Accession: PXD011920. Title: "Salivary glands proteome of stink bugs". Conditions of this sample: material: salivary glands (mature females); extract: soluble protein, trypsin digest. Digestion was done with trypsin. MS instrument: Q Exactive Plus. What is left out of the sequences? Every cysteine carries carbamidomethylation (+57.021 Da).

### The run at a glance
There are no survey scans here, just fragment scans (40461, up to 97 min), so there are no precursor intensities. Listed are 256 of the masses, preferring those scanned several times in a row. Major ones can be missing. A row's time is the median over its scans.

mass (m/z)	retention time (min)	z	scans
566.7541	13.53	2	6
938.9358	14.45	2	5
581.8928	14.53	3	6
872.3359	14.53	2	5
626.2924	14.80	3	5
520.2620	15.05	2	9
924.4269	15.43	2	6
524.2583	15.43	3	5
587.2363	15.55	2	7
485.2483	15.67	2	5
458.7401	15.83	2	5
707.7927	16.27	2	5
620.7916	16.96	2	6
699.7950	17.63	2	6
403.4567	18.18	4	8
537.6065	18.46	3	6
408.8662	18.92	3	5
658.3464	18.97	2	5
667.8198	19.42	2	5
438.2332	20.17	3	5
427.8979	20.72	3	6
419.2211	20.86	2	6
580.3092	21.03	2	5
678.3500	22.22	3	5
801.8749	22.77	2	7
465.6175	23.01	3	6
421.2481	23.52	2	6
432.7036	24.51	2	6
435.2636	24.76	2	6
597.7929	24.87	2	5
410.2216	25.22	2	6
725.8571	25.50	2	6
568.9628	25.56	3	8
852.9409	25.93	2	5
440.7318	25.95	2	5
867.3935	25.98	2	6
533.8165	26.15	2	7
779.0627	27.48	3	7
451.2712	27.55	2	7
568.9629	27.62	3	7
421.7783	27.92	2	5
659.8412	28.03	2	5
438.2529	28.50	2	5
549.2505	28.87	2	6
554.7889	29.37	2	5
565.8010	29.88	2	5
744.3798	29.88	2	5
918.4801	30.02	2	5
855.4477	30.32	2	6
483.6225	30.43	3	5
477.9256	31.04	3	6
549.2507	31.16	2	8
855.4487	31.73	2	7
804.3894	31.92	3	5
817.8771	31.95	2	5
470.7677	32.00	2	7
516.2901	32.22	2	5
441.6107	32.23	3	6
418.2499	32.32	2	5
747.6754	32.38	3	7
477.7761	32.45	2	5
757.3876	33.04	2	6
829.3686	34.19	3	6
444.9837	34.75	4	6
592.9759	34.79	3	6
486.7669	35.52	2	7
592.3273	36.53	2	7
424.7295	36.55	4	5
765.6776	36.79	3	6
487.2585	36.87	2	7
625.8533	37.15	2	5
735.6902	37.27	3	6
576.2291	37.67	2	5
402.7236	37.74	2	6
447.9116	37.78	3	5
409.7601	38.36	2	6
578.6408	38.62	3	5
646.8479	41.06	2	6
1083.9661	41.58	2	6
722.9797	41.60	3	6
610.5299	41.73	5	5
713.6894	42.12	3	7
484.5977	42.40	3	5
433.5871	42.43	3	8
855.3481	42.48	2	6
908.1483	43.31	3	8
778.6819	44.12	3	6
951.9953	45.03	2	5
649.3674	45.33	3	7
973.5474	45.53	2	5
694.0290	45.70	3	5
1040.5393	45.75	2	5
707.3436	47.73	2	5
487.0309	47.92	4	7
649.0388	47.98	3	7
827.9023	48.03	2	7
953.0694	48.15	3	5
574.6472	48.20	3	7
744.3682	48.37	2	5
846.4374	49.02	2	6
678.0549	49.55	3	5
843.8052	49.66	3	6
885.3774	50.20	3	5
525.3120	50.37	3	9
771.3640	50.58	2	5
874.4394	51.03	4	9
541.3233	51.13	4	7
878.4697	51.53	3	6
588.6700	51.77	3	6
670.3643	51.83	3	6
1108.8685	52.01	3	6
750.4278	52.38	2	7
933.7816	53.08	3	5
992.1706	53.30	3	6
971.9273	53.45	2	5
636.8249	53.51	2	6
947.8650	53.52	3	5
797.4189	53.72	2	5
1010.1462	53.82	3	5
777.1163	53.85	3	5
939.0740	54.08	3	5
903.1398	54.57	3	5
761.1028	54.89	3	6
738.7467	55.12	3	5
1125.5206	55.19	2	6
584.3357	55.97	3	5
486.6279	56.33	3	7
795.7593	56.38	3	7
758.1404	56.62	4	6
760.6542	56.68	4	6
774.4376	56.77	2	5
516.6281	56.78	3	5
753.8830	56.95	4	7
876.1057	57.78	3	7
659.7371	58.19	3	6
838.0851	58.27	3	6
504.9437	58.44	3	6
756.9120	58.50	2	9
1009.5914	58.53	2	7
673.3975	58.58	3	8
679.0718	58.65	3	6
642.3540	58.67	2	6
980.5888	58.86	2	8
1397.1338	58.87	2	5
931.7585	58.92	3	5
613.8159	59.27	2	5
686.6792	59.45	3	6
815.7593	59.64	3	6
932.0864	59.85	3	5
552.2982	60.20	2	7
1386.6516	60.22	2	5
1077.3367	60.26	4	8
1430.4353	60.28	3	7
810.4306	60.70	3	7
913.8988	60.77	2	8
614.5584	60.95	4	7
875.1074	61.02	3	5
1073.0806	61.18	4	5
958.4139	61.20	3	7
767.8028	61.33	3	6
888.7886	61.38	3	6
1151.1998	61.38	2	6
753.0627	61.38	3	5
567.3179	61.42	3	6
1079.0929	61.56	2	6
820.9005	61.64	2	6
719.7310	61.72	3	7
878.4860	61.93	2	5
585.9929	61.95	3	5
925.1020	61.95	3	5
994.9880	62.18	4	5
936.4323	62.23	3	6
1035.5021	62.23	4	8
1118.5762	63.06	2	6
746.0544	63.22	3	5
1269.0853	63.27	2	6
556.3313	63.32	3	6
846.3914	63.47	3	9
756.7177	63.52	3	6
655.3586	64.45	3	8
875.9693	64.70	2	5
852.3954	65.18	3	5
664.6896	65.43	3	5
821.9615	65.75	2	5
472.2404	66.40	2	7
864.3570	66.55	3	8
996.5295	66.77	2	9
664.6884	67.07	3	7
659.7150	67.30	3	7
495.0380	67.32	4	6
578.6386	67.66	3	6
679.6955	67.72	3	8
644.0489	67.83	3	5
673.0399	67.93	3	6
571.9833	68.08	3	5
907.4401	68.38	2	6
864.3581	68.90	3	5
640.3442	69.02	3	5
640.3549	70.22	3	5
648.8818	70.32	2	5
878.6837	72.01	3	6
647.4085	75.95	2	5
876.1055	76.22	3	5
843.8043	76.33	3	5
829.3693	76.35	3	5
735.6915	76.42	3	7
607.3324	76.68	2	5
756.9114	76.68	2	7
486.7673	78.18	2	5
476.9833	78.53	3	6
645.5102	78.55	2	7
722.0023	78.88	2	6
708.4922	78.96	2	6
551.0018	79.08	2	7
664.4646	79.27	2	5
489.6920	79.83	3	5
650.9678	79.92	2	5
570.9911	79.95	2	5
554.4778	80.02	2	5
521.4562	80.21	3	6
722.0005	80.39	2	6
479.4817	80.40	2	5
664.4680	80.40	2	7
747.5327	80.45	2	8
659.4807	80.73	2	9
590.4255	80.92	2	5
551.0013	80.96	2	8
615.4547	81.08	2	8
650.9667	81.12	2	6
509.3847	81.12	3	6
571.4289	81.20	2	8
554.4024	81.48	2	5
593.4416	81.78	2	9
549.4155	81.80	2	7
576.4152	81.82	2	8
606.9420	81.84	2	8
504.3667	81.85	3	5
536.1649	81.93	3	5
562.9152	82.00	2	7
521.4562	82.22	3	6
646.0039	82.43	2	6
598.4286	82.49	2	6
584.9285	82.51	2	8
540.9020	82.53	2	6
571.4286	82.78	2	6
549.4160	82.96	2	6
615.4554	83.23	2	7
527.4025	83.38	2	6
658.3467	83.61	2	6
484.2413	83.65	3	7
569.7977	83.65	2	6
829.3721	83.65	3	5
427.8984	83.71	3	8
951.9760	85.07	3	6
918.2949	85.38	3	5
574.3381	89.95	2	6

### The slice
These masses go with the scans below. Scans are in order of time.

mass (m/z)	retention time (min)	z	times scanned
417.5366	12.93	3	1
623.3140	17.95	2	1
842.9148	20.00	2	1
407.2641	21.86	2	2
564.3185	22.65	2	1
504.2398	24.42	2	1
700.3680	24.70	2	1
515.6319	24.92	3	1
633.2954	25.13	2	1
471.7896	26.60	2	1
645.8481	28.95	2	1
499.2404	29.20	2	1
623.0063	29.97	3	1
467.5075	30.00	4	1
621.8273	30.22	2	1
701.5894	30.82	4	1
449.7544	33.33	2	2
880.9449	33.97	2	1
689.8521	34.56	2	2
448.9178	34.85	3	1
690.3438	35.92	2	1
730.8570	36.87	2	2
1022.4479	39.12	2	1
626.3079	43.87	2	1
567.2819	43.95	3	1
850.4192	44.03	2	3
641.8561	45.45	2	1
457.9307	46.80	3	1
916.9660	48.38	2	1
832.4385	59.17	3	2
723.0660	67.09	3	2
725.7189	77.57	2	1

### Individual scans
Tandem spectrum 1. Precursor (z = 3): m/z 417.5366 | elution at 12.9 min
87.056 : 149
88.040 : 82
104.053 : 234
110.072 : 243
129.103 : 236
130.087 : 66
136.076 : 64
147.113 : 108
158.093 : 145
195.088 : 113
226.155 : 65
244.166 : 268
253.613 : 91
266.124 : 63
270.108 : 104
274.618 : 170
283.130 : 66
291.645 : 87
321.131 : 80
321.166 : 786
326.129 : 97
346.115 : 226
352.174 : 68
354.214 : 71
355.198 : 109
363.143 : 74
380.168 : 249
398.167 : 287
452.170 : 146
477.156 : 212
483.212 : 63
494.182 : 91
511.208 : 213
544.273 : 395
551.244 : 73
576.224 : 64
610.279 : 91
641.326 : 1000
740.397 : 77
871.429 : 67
Ions assigned: 147.113: y1 +K, 244.166: y2 +P, 544.273: y5 +GDQ, 641.326: y6 +P, 321.166: y6^2, 740.397: y7 +V, 871.429: y8 +M, 380.168: b4, 511.208: b5 +M, 610.279: b6 +V, 129.103: y1-H2O, 130.087: y1-NH3, 226.155: y2-H2O, 354.214: y3-H2O, 355.198: y3-NH3, 363.143: b4-NH3, 494.182: b5-NH3, 87.056: a1, 158.093: a2, 352.174: a4, 483.212: a5, 195.088: int. GH, 266.124: int. AGH, 270.108: int. PGD, 326.129: int. GHM, 398.167: int. PGDQ, 88.040: D immonium, 104.053: M immonium, 110.072: H immonium
ID: NAGHMVPGDQPK
Probability correct: 0.99
Close rivals: none found

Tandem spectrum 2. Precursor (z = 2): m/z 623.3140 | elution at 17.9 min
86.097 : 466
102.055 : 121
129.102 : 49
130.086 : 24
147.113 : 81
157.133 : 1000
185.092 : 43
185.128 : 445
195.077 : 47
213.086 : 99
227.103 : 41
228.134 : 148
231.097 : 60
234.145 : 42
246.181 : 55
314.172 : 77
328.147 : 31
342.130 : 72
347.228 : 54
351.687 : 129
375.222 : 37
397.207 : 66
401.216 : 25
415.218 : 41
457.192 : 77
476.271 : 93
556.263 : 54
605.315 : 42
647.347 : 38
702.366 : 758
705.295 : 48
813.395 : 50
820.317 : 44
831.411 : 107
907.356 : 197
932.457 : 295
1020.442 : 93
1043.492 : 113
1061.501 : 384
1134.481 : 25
Ions assigned: 147.113: y1 +K, 246.181: y2 +V, 375.222: y3 +E, 476.271: y4 +T, 605.315: y5 +E, 702.366: y6 +P, 351.687: y6^2, 831.411: y7 +E, 932.457: y8 +T, 1061.501: y9 +E, 185.128: b2 +AI, 314.172: b3 +E, 415.218: b4 +T, 129.102: y1-H2O, 130.086: y1-NH3, 813.395: y7-H2O, 1043.492: y9-H2O, 397.207: b4-H2O, 157.133: a2, 213.086: int. ET-H2O, 227.103: int. EP, 231.097: int. ET, 328.147: int. TEP, 457.192: int. ETEP, 556.263: int. PETEV, 86.097: L/I immonium, 102.055: E immonium
ID: AIETEPETEVK
Probability correct: 0.99
Close rivals: none found
Likely interfering peptide: INISDGSCPER (2+, m/z 624.29): 228.134: b2, 401.216: y3, 705.295: y6, 907.356: y8, 1020.442: y9, 1134.481: y10

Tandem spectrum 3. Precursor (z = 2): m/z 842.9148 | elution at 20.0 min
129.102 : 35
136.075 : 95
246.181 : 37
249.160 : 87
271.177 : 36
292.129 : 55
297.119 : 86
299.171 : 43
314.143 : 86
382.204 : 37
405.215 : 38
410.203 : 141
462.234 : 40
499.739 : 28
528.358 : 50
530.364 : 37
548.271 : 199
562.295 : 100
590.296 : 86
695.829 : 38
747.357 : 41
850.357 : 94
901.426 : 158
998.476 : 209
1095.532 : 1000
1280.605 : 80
Ions assigned: 246.181: y2 +VK, 747.357: y7, 901.426: y9 +PG, 998.476: y10 +P, 499.739: y10^2, 1095.532: y11 +P, 548.271: y11^2, 1280.605: y14 +GGA, 405.215: b3 +LYQ, 462.234: b4 +G, 590.296: b6 +GA, 129.102: y1-H2O, 695.829: y15-H2O^2, 249.160: a2, 562.295: a6, 292.129: int. YQ, 136.075: Y immonium
ID: LYQGGAPPPGGAEEDVK
Probability correct: 0.90
Close rivals: none found

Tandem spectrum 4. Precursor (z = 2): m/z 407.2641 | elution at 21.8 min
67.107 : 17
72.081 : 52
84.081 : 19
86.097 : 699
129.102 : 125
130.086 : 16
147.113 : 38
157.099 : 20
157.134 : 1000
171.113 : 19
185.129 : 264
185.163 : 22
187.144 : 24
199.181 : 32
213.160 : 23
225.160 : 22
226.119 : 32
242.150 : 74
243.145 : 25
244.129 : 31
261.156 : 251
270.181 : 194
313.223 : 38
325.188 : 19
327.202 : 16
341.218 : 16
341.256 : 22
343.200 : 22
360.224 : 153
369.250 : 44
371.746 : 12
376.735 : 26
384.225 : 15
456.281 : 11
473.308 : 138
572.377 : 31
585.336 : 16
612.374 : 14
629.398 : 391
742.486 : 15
Ions assigned: 147.113: y1 +K, 261.156: y2 +N, 360.224: y3 +V, 473.308: y4 +I, 572.377: y5 +V, 629.398: y6 +G, 742.486: y7 +L, 371.746: y7^2, 185.129: b2 +AL, 242.150: b3 +G, 341.218: b4 +V, 129.102: y1-H2O, 130.086: y1-NH3, 243.145: y2-H2O, 244.129: y2-NH3, 343.200: y3-NH3, 456.281: y4-NH3, 612.374: y6-NH3, 157.134: a2, 313.223: a4, 157.099: int. GV, 171.113: int. LG, 185.163: int. VI-CO, 213.160: int. VI, 270.181: int. LGV, 327.202: int. IVN, 369.250: int. GVIV, 72.081: V immonium, 84.081: K-NH3 immonium, 86.097: L/I immonium
ID: ALGVIVNK
Probability correct: 0.99
Close rivals: none found

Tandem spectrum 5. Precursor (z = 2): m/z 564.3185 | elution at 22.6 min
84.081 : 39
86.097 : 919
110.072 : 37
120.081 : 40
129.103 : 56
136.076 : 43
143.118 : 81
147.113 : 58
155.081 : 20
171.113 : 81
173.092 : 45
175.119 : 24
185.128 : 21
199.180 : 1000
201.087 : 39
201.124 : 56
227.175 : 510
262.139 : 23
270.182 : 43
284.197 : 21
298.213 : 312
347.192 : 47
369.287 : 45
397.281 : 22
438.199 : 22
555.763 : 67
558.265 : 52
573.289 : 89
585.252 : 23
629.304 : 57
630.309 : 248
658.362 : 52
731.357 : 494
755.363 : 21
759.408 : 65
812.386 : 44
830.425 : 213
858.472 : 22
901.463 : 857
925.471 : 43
Ions assigned: 147.113: y1 +K, 347.192: y3 +AE, 573.289: y5 +PE, 630.309: y6 +G, 731.357: y7 +T, 830.425: y8 +V, 901.463: y9 +A, 227.175: b2 +II, 298.213: b3 +A, 397.281: b4 +V, 129.103: y1-H2O, 199.180: a2, 369.287: a4, 143.118: int. AV-CO, 155.081: int. GP, 171.113: int. AV, 173.092: int. EA-CO, 185.128: int. IA, 201.087: int. EA, 201.124: int. VT, 284.197: int. IAV, 84.081: K-NH3 immonium, 86.097: L/I immonium
ID: IIAVTGPEAEK
Probability correct: 0.99
Close rivals: none found

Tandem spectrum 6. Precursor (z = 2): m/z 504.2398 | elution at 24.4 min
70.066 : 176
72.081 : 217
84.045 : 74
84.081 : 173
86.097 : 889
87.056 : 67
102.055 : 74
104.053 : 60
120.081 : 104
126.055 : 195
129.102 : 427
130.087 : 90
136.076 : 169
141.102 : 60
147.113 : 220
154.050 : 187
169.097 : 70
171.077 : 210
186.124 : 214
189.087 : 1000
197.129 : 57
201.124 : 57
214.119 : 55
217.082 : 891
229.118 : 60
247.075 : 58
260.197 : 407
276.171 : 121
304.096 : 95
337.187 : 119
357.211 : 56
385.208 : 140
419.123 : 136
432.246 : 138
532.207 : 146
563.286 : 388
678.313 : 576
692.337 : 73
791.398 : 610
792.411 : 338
Ions assigned: 147.113: y1 +K, 260.197: y2 +I, 432.246: y4 +GD, 563.286: y5 +M, 678.313: y6 +D, 791.398: y7 +I, 217.082: b2 +SE, 129.102: y1-H2O, 130.087: y1-NH3, 357.211: y3-H2O, 189.087: a2, 201.124: int. ID-CO, 229.118: int. ID, 247.075: int. DM, 304.096: int. DMG, 419.123: int. DMGD, 84.045: E-H2O immonium, 84.081: K-NH3 immonium, 86.097: L/I immonium, 102.055: E immonium, 104.053: M immonium
ID: SEIDMGDIK
Probability correct: 0.99
Close rivals: none found

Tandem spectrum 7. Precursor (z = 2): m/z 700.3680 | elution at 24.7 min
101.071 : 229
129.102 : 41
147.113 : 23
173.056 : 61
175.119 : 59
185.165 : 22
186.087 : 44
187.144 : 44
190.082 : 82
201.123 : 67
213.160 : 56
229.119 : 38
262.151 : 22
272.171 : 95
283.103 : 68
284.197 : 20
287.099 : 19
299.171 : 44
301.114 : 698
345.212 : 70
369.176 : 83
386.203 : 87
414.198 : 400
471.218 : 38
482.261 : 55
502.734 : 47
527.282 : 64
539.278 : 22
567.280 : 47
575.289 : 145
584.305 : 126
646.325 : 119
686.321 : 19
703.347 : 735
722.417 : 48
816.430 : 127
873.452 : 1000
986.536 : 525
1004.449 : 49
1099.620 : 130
Ions assigned: 175.119: y1 +R, 262.151: y2 +S, 575.289: y5 +GQQ, 646.325: y6 +A, 703.347: y7 +G, 816.430: y8 +I, 873.452: y9 +G, 986.536: y10 +I, 1099.620: y11 +I, 173.056: b2 +DG, 301.114: b3 +Q, 414.198: b4 +I, 527.282: b5 +I, 584.305: b6 +G, 686.321: y7-NH3, 283.103: b3-H2O, 567.280: b6-NH3, 386.203: a4, 186.087: int. GQ, 284.197: int. IIG, 299.171: int. GQI, 101.071: Q immonium
ID: DGQIIGIGAGQQSR
Probability correct: 0.99
Close rivals: none found

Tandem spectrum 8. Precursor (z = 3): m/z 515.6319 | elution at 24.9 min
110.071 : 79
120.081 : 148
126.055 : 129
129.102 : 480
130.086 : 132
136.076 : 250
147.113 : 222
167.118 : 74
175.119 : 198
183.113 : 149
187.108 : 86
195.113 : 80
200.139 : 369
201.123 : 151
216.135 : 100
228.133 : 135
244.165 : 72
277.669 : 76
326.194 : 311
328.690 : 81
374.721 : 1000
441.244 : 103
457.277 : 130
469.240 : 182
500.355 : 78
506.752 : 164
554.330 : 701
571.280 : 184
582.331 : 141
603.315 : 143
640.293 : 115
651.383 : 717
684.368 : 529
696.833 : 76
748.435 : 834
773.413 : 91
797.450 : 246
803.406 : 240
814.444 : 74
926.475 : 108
Ions assigned: 147.113: y1 +K, 457.277: y5, 554.330: y6 +P, 277.669: y6^2, 651.383: y7 +P, 326.194: y7^2, 748.435: y8 +P, 374.721: y8^2, 216.135: b2 +SK, 571.280: b7, 684.368: b8 +L, 797.450: b9 +L, 129.102: y1-H2O, 130.086: y1-NH3, 167.118: int. PP-CO, 195.113: int. PP, 228.133: int. GGL, 469.240: int. PSGGGL
ID: SKPSGGGLLPPPPGGVK
Probability correct: 0.99
Close rivals: none found

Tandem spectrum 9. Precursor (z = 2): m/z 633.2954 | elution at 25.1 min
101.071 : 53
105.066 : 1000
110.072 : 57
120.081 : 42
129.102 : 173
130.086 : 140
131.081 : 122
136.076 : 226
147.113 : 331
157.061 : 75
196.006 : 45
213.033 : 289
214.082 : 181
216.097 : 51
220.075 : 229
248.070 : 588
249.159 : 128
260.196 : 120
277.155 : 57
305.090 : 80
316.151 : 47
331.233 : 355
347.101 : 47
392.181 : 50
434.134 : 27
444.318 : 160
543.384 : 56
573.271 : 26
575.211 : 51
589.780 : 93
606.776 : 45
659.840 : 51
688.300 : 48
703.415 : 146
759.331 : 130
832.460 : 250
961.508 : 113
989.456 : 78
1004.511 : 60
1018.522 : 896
Ions assigned: 147.113: y1 +K, 260.196: y2 +I, 331.233: y3 +A, 444.318: y4 +I, 543.384: y5 +V, 703.415: y6 +C, 832.460: y7 +E, 961.508: y8 +E, 1018.522: y9 +G, 589.780: y10^2 +C, 248.070: b2 +SC, 305.090: b3 +G, 434.134: b4 +E, 129.102: y1-H2O, 130.086: y1-NH3, 220.075: a2, 347.101: int. CGE
ID: SCGEECVIAIK
Probability correct: 0.99
Close rivals: none found

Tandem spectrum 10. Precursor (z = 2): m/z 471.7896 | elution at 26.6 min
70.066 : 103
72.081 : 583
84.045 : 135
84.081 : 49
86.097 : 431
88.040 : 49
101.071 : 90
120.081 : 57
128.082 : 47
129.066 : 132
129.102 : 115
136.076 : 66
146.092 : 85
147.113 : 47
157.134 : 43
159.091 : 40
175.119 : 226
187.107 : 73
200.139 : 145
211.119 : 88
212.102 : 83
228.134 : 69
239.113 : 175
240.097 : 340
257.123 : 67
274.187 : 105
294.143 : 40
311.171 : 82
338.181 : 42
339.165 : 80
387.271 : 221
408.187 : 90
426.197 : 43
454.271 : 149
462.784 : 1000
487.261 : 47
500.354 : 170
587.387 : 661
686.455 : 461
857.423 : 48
Ions assigned: 175.119: y1 +R, 274.187: y2 +V, 387.271: y3 +L, 500.354: y4 +L, 587.387: y5 +S, 686.455: y6 +V, 257.123: b2 +QQ, 239.113: b2-H2O, 240.097: b2-NH3, 338.181: b3-H2O, 339.165: b3-NH3, 426.197: b4-NH3, 101.071: a1, 462.784: prec-H2O^2, 187.107: int. VS, 200.139: int. QV-CO, 228.134: int. QV, 72.081: V immonium, 84.045: Q-NH3 immonium, 86.097: L/I immonium
ID: QQVSLLVR
Probability correct: 0.98
Close rivals: none found

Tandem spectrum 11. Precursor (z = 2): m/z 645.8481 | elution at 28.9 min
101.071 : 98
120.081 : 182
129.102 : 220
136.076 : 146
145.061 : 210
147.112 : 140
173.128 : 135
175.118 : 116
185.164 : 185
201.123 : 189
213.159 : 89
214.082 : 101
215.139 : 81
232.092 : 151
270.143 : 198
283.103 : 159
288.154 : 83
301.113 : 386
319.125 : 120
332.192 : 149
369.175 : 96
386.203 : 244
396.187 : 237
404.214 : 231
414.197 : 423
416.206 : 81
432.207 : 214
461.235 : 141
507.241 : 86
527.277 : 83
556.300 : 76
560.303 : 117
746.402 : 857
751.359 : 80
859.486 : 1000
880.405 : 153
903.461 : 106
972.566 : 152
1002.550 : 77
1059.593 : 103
Ions assigned: 147.112: y1 +K, 332.192: y3 +NA, 461.235: y4 +E, 560.303: y5 +V, 746.402: y7 +VS, 859.486: y8 +I, 972.566: y9 +I, 1059.593: y10 +S, 145.061: b2 +SG, 232.092: b3 +S, 319.125: b4 +S, 432.207: b5 +I, 129.102: y1-H2O, 201.123: y2-NH3, 214.082: b3-H2O, 301.113: b4-H2O, 414.197: b5-H2O, 527.277: b6-H2O, 404.214: a5, 185.164: int. IV-CO, 213.159: int. IV, 270.143: int. SSI-H2O, 288.154: int. SSI
ID: SGSSIIVSVENAK
Probability correct: 0.99
Close rivals: none found

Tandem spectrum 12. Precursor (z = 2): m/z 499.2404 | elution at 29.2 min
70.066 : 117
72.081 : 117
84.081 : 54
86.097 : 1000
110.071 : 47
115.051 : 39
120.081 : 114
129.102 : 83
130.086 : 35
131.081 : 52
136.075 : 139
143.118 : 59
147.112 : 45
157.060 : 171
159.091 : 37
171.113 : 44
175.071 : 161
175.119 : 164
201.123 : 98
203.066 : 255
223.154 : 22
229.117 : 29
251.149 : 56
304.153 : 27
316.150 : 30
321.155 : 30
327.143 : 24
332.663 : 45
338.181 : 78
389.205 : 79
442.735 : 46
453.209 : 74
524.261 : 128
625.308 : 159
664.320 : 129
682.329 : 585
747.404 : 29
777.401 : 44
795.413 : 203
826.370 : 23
Ions assigned: 175.119: y1 +R, 338.181: y2 +Y, 524.261: y3 +W, 625.308: y4 +T, 682.329: y5 +G, 795.413: y6 +L, 203.066: b2 +SD, 316.150: b3 +L, 321.155: y2-NH3, 304.153: y4-H2O^2, 664.320: y5-H2O, 332.663: y5-H2O^2, 777.401: y6-H2O, 389.205: y6-H2O^2, 175.071: a2, 143.118: int. LG-CO, 171.113: int. LG, 201.123: int. DL-CO, 229.117: int. DL, 86.097: L/I immonium, 136.075: Y immonium, 159.091: W immonium
ID: SDLGTWYR
Probability correct: 0.99
Close rivals: none found

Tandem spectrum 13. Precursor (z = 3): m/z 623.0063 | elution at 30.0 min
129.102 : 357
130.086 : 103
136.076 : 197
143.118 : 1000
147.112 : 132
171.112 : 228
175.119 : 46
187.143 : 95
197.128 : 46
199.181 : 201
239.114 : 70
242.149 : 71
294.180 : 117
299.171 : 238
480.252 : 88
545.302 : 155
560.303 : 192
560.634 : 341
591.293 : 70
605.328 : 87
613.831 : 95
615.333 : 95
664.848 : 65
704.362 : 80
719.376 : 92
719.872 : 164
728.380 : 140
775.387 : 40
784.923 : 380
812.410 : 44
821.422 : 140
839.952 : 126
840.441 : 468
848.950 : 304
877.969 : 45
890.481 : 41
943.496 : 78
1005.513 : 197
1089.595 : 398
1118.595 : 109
Ions assigned: 147.112: y1 +K, 294.180: y2 +F, 1089.595: y9, 545.302: y9^2, 613.831: y10^2 +H, 728.380: y12^2 +QT, 784.923: y13^2 +L, 848.950: y14^2 +Q, 171.112: b2 +GI, 299.171: b3 +Q, 129.102: y1-H2O, 130.086: y1-NH3, 719.376: y12-H2O^2, 719.872: y12-NH3^2, 839.952: y14-H2O^2, 840.441: y14-NH3^2, 143.118: a2, 239.114: int. TH, 242.149: int. IQ, 480.252: int. LQTH
ID: GIQLQTHPNVDKELFK
Probability correct: 0.85
Close rivals: anything else (0.15)

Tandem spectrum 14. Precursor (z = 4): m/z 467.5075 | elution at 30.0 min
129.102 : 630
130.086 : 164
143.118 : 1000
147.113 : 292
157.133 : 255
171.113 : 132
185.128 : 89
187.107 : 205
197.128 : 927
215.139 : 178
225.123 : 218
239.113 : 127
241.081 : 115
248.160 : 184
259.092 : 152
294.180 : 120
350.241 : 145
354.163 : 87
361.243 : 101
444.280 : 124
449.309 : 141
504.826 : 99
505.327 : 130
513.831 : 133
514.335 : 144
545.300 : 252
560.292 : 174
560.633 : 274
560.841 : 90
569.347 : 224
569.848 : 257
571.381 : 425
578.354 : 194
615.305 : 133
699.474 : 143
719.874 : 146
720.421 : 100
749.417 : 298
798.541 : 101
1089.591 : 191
The same neutral mass as scan 13, at another charge and at about the same time. Recurring here: that scan's b2, y1, y2, y9 and y9^2.
Ions assigned: 147.113: y1 +K, 294.180: y2 +F, 1089.591: y9, 545.300: y9^2, 171.113: b2 +GI, 129.102: y1-H2O, 130.086: y1-NH3, 719.874: y12-NH3^2, 143.118: a2
ID: GIQLQTHPNVDKELFK
Probability correct: 0.85
Close rivals: anything else (0.15)
Likely interfering peptide: ELEEVVKPIITK (3+, m/z 466.61): 248.160: y2, 361.243: y3, 571.381: y5, 699.474: y6, 798.541: y7

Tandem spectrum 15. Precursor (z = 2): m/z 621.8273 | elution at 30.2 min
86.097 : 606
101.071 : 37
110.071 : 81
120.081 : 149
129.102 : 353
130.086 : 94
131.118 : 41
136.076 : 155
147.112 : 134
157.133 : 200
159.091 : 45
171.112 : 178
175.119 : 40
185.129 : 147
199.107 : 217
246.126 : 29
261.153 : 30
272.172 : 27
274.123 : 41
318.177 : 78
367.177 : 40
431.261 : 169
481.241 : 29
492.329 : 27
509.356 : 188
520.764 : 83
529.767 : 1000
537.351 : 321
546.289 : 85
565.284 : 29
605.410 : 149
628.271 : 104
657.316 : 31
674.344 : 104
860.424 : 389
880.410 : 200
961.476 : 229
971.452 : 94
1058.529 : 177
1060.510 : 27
Ions assigned: 147.112: y1 +K, 261.153: y2 +N, 318.177: y3 +G, 431.261: y4 +L, 546.289: y5 +D, 674.344: y6 +Q, 860.424: y7 +W, 961.476: y8 +T, 481.241: y8^2, 1058.529: y9 +P, 529.767: y9^2, 565.284: y10^2 +A, 185.129: b2 +LA, 129.102: y1-H2O, 130.086: y1-NH3, 657.316: y6-NH3, 520.764: y9-H2O^2, 157.133: a2, 171.112: int. LG, 199.107: int. PT, 628.271: int. PTWQD, 86.097: L/I immonium, 101.071: Q immonium, 159.091: W immonium
ID: LAPTWQDLGNK
Probability correct: 0.99
Close rivals: none found

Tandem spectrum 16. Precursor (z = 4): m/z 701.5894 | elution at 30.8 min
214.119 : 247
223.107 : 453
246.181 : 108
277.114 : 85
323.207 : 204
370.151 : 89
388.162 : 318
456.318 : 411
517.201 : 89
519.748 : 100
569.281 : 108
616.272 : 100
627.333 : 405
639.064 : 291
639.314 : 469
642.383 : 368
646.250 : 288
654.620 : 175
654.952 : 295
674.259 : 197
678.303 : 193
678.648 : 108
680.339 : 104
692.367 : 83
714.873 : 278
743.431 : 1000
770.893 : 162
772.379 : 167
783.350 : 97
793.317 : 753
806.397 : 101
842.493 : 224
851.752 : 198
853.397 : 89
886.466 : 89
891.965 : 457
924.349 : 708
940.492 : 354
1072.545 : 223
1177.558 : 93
Ions assigned: 246.181: y2 +VK, 456.318: y4 +PL, 642.383: y6 +GE, 743.431: y7 +T, 842.493: y8 +V, 1072.545: y10 +DD, 714.873: y13^2 +PMK, 891.965: y16^2 +PKE, 940.492: y17^2 +P, 627.333: y17^3, 851.752: y22^3, 639.064: y22^4, 388.162: b3 +SYH, 517.201: b4 +E, 646.250: b5 +E, 793.317: b6 +F, 924.349: b7 +M, 616.272: b15^3, 654.620: b16^3 +D, 783.350: b20^3, 853.397: b22^3 +PL, 770.893: y14-NH3^2, 370.151: b3-H2O, 223.107: a2, 323.207: int. PPK, 680.339: int. PPKEPM, 639.314: y22^4 M+1, 654.952: b16^3 M+1
ID: SYHEEFMPPKEPMKDDVTGEPLVK
Probability correct: 0.99
Close rivals: none found

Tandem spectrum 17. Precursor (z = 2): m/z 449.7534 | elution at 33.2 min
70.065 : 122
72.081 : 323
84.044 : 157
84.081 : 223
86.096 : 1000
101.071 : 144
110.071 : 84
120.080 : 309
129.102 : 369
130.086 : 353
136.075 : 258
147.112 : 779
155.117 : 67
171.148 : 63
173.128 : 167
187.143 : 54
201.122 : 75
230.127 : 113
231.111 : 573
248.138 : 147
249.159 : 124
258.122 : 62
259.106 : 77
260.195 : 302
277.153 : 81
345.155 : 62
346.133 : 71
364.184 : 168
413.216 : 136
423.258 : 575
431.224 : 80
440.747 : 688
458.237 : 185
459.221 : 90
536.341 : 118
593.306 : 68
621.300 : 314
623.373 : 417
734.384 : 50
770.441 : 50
Ions assigned: 147.112: y1 +K, 260.195: y2 +I, 423.258: y3 +Y, 536.341: y4 +I, 623.373: y5 +S, 770.441: y6 +F, 129.102: y1-H2O, 130.086: y1-NH3, 258.122: b2-H2O, 259.106: b2-NH3, 345.155: b3-H2O, 458.237: b4-H2O, 459.221: b4-NH3, 621.300: b5-H2O, 734.384: b6-H2O, 101.071: a1, 248.138: a2, 440.747: prec-H2O^2, 173.128: int. SI-CO, 201.122: int. SI, 249.159: int. IY-CO, 277.153: int. IY, 364.184: int. SIY, 84.044: Q-NH3 immonium, 84.081: K-NH3 immonium, 86.096: L/I immonium, 120.080: F immonium, 136.075: Y immonium
ID: QFSIYIK
Probability correct: 0.99
Close rivals: none found

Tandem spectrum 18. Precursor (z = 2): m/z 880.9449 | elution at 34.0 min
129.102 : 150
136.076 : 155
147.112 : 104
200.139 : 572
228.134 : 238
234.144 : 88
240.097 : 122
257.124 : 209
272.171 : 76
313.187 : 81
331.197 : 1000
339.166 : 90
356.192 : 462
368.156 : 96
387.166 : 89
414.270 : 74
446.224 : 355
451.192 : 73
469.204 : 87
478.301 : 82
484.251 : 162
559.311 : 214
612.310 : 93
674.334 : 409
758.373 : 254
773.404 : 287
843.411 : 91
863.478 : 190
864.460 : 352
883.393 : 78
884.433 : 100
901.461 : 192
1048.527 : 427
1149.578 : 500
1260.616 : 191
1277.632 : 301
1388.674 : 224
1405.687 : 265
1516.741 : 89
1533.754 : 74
Ions assigned: 147.112: y1 +K, 234.144: y2 +S, 331.197: y3 +P, 446.224: y4 +D, 559.311: y5 +I, 674.334: y6 +D, 773.404: y7 +V, 901.461: y8 +Q, 1048.527: y9 +F, 1149.578: y10 +T, 1277.632: y11 +Q, 1405.687: y12 +Q, 1533.754: y13 +Q, 228.134: b2 +NL, 356.192: b3 +Q, 484.251: b4 +Q, 612.310: b5 +Q, 129.102: y1-H2O, 313.187: y3-H2O, 884.433: y8-NH3, 1260.616: y11-NH3, 1388.674: y12-NH3, 758.373: y13-H2O^2, 339.166: b3-NH3, 200.139: a2, 257.124: int. QQ
ID: NLQQQTFQVDIDPSK
Probability correct: 0.99
Close rivals: none found

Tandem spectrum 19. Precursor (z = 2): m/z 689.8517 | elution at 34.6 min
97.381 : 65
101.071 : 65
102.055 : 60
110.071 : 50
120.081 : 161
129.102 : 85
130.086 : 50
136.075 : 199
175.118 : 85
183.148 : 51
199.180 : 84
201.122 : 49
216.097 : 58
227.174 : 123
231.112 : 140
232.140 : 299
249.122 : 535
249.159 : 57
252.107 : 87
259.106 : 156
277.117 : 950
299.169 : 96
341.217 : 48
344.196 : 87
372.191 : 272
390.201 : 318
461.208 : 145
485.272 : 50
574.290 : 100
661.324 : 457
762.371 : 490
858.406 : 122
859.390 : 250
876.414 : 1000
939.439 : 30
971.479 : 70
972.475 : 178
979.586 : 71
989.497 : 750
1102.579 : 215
Ions assigned: 175.118: y1 +R, 232.140: y2 +G, 461.208: y4 +ND, 574.290: y5 +I, 661.324: y6 +S, 762.371: y7 +T, 876.414: y8 +N, 989.497: y9 +L, 1102.579: y10 +I, 277.117: b2 +EF, 390.201: b3 +I, 858.406: y8-H2O, 859.390: y8-NH3, 971.479: y9-H2O, 972.475: y9-NH3, 259.106: b2-H2O, 372.191: b3-H2O, 485.272: b4-H2O, 102.055: a1, 249.122: a2, 199.180: int. IL-CO, 201.122: int. SI, 216.097: int. NT, 227.174: int. IL, 341.217: int. ILN, 120.081: F immonium
ID: EFILNTSINDGR
Probability correct: 0.99
Close rivals: none found

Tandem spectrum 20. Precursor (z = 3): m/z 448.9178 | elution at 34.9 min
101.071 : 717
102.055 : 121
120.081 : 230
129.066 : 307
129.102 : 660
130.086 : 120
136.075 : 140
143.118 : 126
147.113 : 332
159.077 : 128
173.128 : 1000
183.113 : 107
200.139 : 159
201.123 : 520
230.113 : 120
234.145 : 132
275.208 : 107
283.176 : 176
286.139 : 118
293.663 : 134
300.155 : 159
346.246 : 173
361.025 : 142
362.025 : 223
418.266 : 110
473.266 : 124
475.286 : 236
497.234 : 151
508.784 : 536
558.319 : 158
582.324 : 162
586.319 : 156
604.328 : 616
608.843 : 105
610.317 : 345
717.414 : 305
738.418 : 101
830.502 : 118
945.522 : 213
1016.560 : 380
Ions assigned: 147.113: y1 +K, 275.208: y2 +K, 346.246: y3 +A, 475.286: y4 +E, 604.328: y5 +E, 717.414: y6 +L, 830.502: y7 +L, 945.522: y8 +D, 473.266: y8^2, 1016.560: y9 +A, 508.784: y9^2, 558.319: y10^2 +V, 608.843: y11^2 +T, 129.066: b2 +GA, 230.113: b3 +T, 129.102: y1-H2O, 130.086: y1-NH3, 586.319: y5-H2O, 293.663: y5-H2O^2, 497.234: b6-H2O, 610.317: b7-H2O, 101.071: a2, 173.128: int. TV-CO, 183.113: int. TV-H2O, 200.139: int. AK, 201.123: int. TV, 286.139: int. VAD, 300.155: int. ADL, 102.055: E immonium
ID: GATVADLLEEAKK
Probability correct: 0.99
Close rivals: none found

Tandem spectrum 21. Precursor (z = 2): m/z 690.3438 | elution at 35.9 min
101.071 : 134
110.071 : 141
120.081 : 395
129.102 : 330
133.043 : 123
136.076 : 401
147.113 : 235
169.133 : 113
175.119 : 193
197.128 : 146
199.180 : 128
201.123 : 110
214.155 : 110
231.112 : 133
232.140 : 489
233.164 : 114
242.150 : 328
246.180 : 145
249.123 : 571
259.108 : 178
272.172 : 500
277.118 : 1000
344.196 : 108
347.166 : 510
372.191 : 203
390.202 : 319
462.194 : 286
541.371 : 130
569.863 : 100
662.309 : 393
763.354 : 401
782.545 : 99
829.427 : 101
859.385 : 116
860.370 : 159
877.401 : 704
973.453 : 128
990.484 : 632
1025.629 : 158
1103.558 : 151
Compared with scan 19, the neutral mass is about 0.98 Da heavier. The peaks in common include scan 19's b2, b3, y1 and y2. Shifted by that mass: that scan's y4 to 462.194, y6 to 662.309, y7 to 763.354, y8 to 877.401, y9 to 990.484.
Ions assigned: 175.119: y1 +R, 232.140: y2 +G, 347.166: y3 +D, 462.194: y4 +N(+0.98), 662.309: y6 +SI, 763.354: y7 +T, 877.401: y8 +N, 990.484: y9 +L, 1103.558: y10 +I, 277.118: b2 +EF, 390.202: b3 +I, 859.385: y8-H2O, 860.370: y8-NH3, 973.453: y9-NH3, 259.108: b2-H2O, 372.191: b3-H2O, 249.123: a2, 201.123: int. SI, 120.081: F immonium
ID: EFILNTSIN(+0.98)DGR
Probability correct: 0.99
Close rivals: none found

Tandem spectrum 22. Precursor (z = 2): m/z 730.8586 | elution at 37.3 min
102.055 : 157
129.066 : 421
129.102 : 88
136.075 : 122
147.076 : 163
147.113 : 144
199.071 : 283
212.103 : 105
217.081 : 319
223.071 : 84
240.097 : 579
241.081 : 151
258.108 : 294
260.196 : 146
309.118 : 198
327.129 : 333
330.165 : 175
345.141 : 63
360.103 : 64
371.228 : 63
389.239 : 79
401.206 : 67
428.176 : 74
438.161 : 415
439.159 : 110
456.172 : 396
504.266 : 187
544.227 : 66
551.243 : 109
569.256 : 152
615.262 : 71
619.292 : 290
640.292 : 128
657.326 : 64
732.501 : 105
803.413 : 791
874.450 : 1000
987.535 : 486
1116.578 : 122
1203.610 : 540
Ions assigned: 147.113: y1 +K, 260.196: y2 +L, 389.239: y3 +E, 504.266: y4 +D, 619.292: y5 +D, 803.413: y7 +AL, 874.450: y8 +A, 987.535: y9 +L, 1116.578: y10 +E, 1203.610: y11 +S, 258.108: b2 +EQ, 345.141: b3 +S, 129.102: y1-H2O, 371.228: y3-H2O, 657.326: y12-H2O^2, 240.097: b2-H2O, 241.081: b2-NH3, 327.129: b3-H2O, 456.172: b4-H2O, 569.256: b5-H2O, 640.292: b6-H2O, 102.055: a1, 199.071: int. SE-H2O, 217.081: int. SE, 330.165: int. SEL, 360.103: int. DDE, 401.206: int. SELA
ID: EQSELAALDDELK
Probability correct: 0.99
Close rivals: none found

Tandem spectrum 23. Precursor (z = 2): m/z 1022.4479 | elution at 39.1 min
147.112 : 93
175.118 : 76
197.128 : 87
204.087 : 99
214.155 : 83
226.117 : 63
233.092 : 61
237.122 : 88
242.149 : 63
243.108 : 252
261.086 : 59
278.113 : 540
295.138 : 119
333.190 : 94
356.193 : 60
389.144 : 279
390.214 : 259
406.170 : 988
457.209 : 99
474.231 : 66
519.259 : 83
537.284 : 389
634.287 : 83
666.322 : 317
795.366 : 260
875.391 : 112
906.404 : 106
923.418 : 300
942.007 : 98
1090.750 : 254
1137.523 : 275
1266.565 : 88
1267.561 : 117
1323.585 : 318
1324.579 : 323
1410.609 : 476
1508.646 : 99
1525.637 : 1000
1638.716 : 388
Ions assigned: 147.112: y1 +K, 333.190: y2 +W, 390.214: y3 +G, 537.284: y4 +F, 666.322: y5 +E, 795.366: y6 +E, 923.418: y7 +Q, 1137.523: y9 +DV, 1266.565: y10 +E, 1323.585: y11 +G, 1410.609: y12 +S, 1525.637: y13 +D, 1638.716: y14 +I, 278.113: b2 +YN, 406.170: b3 +Q, 519.259: b4 +I, 634.287: b5 +D, 906.404: y7-NH3, 875.391: y15-NH3^2, 261.086: b2-NH3, 389.144: b3-NH3, 214.155: int. QI-CO, 242.149: int. QI, 243.108: int. NQ, 356.193: int. NQI, 1267.561: y10 M+1, 1324.579: y11 M+1
ID: YNQIDSGEDVQEEFGWK
Probability correct: 0.99
Close rivals: none found

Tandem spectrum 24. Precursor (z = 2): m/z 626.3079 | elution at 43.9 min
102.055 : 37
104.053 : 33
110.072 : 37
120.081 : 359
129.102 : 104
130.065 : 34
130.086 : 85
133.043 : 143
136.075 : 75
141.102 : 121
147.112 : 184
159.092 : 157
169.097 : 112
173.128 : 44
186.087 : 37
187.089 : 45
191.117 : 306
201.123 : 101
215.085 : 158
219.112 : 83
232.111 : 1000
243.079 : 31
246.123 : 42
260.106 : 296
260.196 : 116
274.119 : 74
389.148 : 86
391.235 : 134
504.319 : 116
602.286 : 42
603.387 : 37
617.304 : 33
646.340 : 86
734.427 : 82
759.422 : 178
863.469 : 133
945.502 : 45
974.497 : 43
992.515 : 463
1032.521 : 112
Ions assigned: 147.112: y1 +K, 260.196: y2 +L, 391.235: y3 +M, 504.319: y4 +L, 603.387: y5 +V, 734.427: y6 +M, 863.469: y7 +E, 992.515: y8 +E, 260.106: b2 +CV, 389.148: b3 +E, 129.102: y1-H2O, 130.086: y1-NH3, 974.497: y8-H2O, 133.043: a1, 232.111: a2, 617.304: prec-H2O^2, 102.055: E immonium, 104.053: M immonium
ID: CVEEMVLMLK
Probability correct: 0.90
Close rivals: none found

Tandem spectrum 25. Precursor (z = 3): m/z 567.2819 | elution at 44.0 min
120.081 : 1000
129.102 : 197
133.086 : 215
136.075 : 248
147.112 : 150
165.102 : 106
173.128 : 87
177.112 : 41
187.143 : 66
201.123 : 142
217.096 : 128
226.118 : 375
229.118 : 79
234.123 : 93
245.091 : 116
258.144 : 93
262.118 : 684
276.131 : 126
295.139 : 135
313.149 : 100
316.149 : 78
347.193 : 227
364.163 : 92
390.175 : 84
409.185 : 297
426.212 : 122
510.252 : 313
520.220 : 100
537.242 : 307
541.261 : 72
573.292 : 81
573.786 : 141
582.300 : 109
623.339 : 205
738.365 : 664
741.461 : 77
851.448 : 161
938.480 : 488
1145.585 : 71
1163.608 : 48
Ions assigned: 147.112: y1 +K, 347.193: y3 +AE, 510.252: y4 +Y, 623.339: y5 +L, 738.365: y6 +D, 851.448: y7 +L, 938.480: y8 +S, 582.300: y10^2 +PQ, 262.118: b2 +FN, 409.185: b3 +F, 537.242: b4 +Q, 129.102: y1-H2O, 258.144: y2-H2O, 1145.585: y10-H2O, 573.292: y10-H2O^2, 573.786: y10-NH3^2, 245.091: b2-NH3, 520.220: b4-NH3, 234.123: a2, 173.128: int. SL-CO, 201.123: int. SL, 226.118: int. QP, 229.118: int. LD, 276.131: int. FQ, 295.139: int. PQS-H2O, 313.149: int. PQS, 316.149: int. SLD, 390.175: int. NFQ, 541.261: int. PQSLD, 120.081: F immonium, 136.075: Y immonium
ID: FNFQPQSLDLYAEK
Probability correct: 0.99
Close rivals: none found

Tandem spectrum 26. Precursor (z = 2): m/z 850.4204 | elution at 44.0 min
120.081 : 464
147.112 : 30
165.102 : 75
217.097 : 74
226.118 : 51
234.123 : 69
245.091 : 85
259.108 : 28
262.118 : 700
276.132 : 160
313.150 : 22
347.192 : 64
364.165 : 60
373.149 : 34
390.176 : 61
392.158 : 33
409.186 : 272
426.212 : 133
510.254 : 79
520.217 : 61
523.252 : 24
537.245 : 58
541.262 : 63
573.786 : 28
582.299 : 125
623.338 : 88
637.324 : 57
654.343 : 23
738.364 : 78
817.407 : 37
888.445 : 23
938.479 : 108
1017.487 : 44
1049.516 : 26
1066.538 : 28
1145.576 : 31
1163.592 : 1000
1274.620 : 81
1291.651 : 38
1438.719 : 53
Same neutral mass as scan 25, at another charge and at about the same time. The peaks in common include that scan's b4, y1, y3, y4, y5, y6, y8 and y10^2.
Ions assigned: 147.112: y1 +K, 347.192: y3 +AE, 510.254: y4 +Y, 623.338: y5 +L, 738.364: y6 +D, 938.479: y8 +SL, 1066.538: y9 +Q, 1163.592: y10 +P, 582.299: y10^2, 1291.651: y11 +Q, 1438.719: y12 +F, 262.118: b2 +FN, 409.186: b3 +F, 537.245: b4 +Q, 1049.516: y9-NH3, 1145.576: y10-H2O, 573.786: y10-NH3^2, 1274.620: y11-NH3, 637.324: y11-H2O^2, 245.091: b2-NH3, 392.158: b3-NH3, 520.217: b4-NH3, 234.123: a2, 226.118: int. QP, 276.132: int. FQ, 313.150: int. PQS, 390.176: int. NFQ, 541.262: int. PQSLD, 654.343: int. PQSLDL, 120.081: F immonium
ID: FNFQPQSLDLYAEK
Probability correct: 0.99
Close rivals: none found

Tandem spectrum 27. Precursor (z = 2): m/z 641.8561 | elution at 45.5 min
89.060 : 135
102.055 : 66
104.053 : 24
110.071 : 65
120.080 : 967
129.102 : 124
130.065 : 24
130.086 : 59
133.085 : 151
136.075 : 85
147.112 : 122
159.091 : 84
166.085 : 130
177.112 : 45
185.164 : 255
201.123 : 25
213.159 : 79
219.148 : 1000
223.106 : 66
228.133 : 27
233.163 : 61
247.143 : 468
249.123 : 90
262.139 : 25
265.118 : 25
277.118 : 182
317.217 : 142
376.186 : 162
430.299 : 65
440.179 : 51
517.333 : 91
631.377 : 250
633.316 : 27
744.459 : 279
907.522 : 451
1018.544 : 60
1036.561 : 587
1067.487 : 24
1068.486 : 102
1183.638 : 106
Ions assigned: 147.112: y1 +K, 317.217: y3 +GL, 430.299: y4 +L, 517.333: y5 +S, 631.377: y6 +N, 744.459: y7 +L, 907.522: y8 +Y, 1036.561: y9 +E, 1183.638: y10 +F, 247.143: b2 +VF, 376.186: b3 +E, 129.102: y1-H2O, 130.086: y1-NH3, 1018.544: y9-H2O, 219.148: a2, 201.123: int. SL, 228.133: int. LN, 249.123: int. FE-CO, 277.118: int. FE, 440.179: int. FEY, 102.055: E immonium, 120.080: F immonium, 136.075: Y immonium
ID: VFEYLNSLGLK
Probability correct: 0.99
Close rivals: none found

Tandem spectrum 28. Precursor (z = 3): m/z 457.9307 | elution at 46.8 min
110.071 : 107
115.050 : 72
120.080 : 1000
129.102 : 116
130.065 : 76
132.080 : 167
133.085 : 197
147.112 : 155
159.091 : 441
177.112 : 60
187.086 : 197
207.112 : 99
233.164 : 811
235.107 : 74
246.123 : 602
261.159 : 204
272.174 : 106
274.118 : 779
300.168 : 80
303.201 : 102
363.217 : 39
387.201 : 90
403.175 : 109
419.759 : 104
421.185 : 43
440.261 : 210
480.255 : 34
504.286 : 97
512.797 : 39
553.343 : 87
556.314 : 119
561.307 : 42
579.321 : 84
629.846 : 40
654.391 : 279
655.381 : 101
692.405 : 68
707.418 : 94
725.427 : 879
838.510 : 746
Ions assigned: 147.112: y1 +K, 303.201: y3 +GV, 440.261: y4 +H, 553.343: y5 +L, 654.391: y6 +T, 725.427: y7 +A, 363.217: y7^2, 838.510: y8 +L, 419.759: y8^2, 512.797: y9^2 +W, 556.314: y10^2 +S, 629.846: y11^2 +F, 261.159: b2 +IF, 129.102: y1-H2O, 707.418: y7-H2O, 504.286: y9-NH3^2, 233.164: a2, 207.112: int. FS-CO, 235.107: int. FS, 246.123: int. SW-CO, 272.174: int. WL-CO, 274.118: int. SW, 300.168: int. WL, 387.201: int. SWL, 403.175: int. FSW-H2O, 421.185: int. FSW, 110.071: H immonium, 120.080: F immonium, 159.091: W immonium
ID: IFSWLATLHGVK
Probability correct: 0.99
Close rivals: none found

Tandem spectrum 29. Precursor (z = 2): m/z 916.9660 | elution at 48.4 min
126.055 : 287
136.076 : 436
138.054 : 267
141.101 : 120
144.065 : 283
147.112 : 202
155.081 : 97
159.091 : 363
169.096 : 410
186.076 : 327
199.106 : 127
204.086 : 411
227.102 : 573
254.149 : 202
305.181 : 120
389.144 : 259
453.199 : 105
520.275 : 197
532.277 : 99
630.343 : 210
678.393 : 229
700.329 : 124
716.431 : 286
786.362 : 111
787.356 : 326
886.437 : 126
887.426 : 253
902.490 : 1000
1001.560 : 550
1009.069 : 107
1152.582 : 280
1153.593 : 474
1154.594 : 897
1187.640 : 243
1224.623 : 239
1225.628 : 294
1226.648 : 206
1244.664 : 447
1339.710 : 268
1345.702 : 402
Ions assigned: 147.112: y1 +K, 305.181: y3 +GT, 716.431: y8, 902.490: y10 +GE, 1001.560: y11 +V, 1187.640: y12 +W, 1244.664: y13 +G, 1345.702: y14 +T, 389.144: b3 +WSD, 1226.648: y13-H2O, 159.091: W immonium
ID: WSDVTGWVGEGGALLGTK
Probability correct: 0.99
Close rivals: none found

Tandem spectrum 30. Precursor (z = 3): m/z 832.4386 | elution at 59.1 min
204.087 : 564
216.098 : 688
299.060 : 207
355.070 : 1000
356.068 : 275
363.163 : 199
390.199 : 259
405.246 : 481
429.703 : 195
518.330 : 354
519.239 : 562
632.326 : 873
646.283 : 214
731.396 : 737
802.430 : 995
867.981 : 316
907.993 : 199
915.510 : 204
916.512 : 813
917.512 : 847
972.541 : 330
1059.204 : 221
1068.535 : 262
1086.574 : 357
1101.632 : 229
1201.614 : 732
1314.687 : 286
Ions assigned: 390.199: y3 +NEK, 519.239: y4 +E, 632.326: y5 +L, 731.396: y6 +V, 802.430: y7 +A, 915.510: y8 +L, 972.541: y9 +G, 1086.574: y10 +N, 1201.614: y11 +D, 1314.687: y12 +I, 867.981: y16^2, 916.512: y17^2 +P, 216.098: b2 +TN, 363.163: b3 +F, 1068.535: b10, 907.993: y17-NH3^2, 646.283: b6-H2O, 405.246: int. PPPI, 518.330: int. PPPIL
ID: TNFEATPPPILIDNGLAVLENEK
Probability correct: 0.99
Close rivals: none found

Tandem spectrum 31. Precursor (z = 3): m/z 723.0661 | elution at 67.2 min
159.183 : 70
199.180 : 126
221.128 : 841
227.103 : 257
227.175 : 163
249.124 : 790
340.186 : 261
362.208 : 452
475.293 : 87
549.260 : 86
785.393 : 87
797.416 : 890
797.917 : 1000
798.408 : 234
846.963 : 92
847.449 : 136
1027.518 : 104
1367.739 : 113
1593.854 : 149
Ions assigned: 549.260: y4, 785.393: y6 +HV, 1027.518: y8 +EL, 1367.739: y11 +LVQ, 1593.854: y13 +PE, 797.416: y13^2, 846.963: y14^2 +V, 249.124: b2 +TF, 362.208: b3 +L, 475.293: b4 +I, 221.128: a2, 199.180: int. LI-CO, 227.103: int. PE, 227.175: int. LI, 340.186: int. PEL, 797.917: y13^2 M+1
ID: TFLIVPELVQELHVWTDK
Probability correct: 0.90
Close rivals: none found

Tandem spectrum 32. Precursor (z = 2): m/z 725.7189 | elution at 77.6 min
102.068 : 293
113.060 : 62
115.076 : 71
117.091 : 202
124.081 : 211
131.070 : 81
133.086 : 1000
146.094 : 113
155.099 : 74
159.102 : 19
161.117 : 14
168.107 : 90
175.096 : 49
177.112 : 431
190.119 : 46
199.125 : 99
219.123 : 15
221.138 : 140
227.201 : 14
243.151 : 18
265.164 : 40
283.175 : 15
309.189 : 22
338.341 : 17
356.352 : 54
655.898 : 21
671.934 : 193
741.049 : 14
Ions assigned: no assignments
ID: not identified

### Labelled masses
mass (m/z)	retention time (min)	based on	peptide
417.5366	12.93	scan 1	NAGHMVPGDQPK
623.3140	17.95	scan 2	AIETEPETEVK
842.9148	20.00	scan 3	LYQGGAPPPGGAEEDVK
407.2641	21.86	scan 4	ALGVIVNK
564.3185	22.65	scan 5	IIAVTGPEAEK
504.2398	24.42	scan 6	SEIDMGDIK
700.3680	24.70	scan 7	DGQIIGIGAGQQSR
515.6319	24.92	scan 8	SKPSGGGLLPPPPGGVK
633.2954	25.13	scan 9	SCGEECVIAIK
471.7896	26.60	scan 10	QQVSLLVR
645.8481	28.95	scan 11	SGSSIIVSVENAK
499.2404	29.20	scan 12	SDLGTWYR
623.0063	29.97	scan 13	GIQLQTHPNVDKELFK
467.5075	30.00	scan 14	GIQLQTHPNVDKELFK
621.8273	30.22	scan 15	LAPTWQDLGNK
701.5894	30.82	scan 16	SYHEEFMPPKEPMKDDVTGEPLVK
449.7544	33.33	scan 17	QFSIYIK
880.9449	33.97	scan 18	NLQQQTFQVDIDPSK
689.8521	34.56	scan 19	EFILNTSINDGR
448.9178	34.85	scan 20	GATVADLLEEAKK
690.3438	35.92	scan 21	EFILNTSIN(+0.98)DGR
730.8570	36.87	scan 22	EQSELAALDDELK
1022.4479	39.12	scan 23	YNQIDSGEDVQEEFGWK
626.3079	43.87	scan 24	CVEEMVLMLK
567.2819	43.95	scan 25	FNFQPQSLDLYAEK
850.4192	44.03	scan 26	FNFQPQSLDLYAEK
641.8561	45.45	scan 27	VFEYLNSLGLK
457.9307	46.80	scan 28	IFSWLATLHGVK
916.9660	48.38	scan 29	WSDVTGWVGEGGALLGTK
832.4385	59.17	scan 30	TNFEATPPPILIDNGLAVLENEK
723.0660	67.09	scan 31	TFLIVPELVQELHVWTDK
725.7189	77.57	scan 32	no label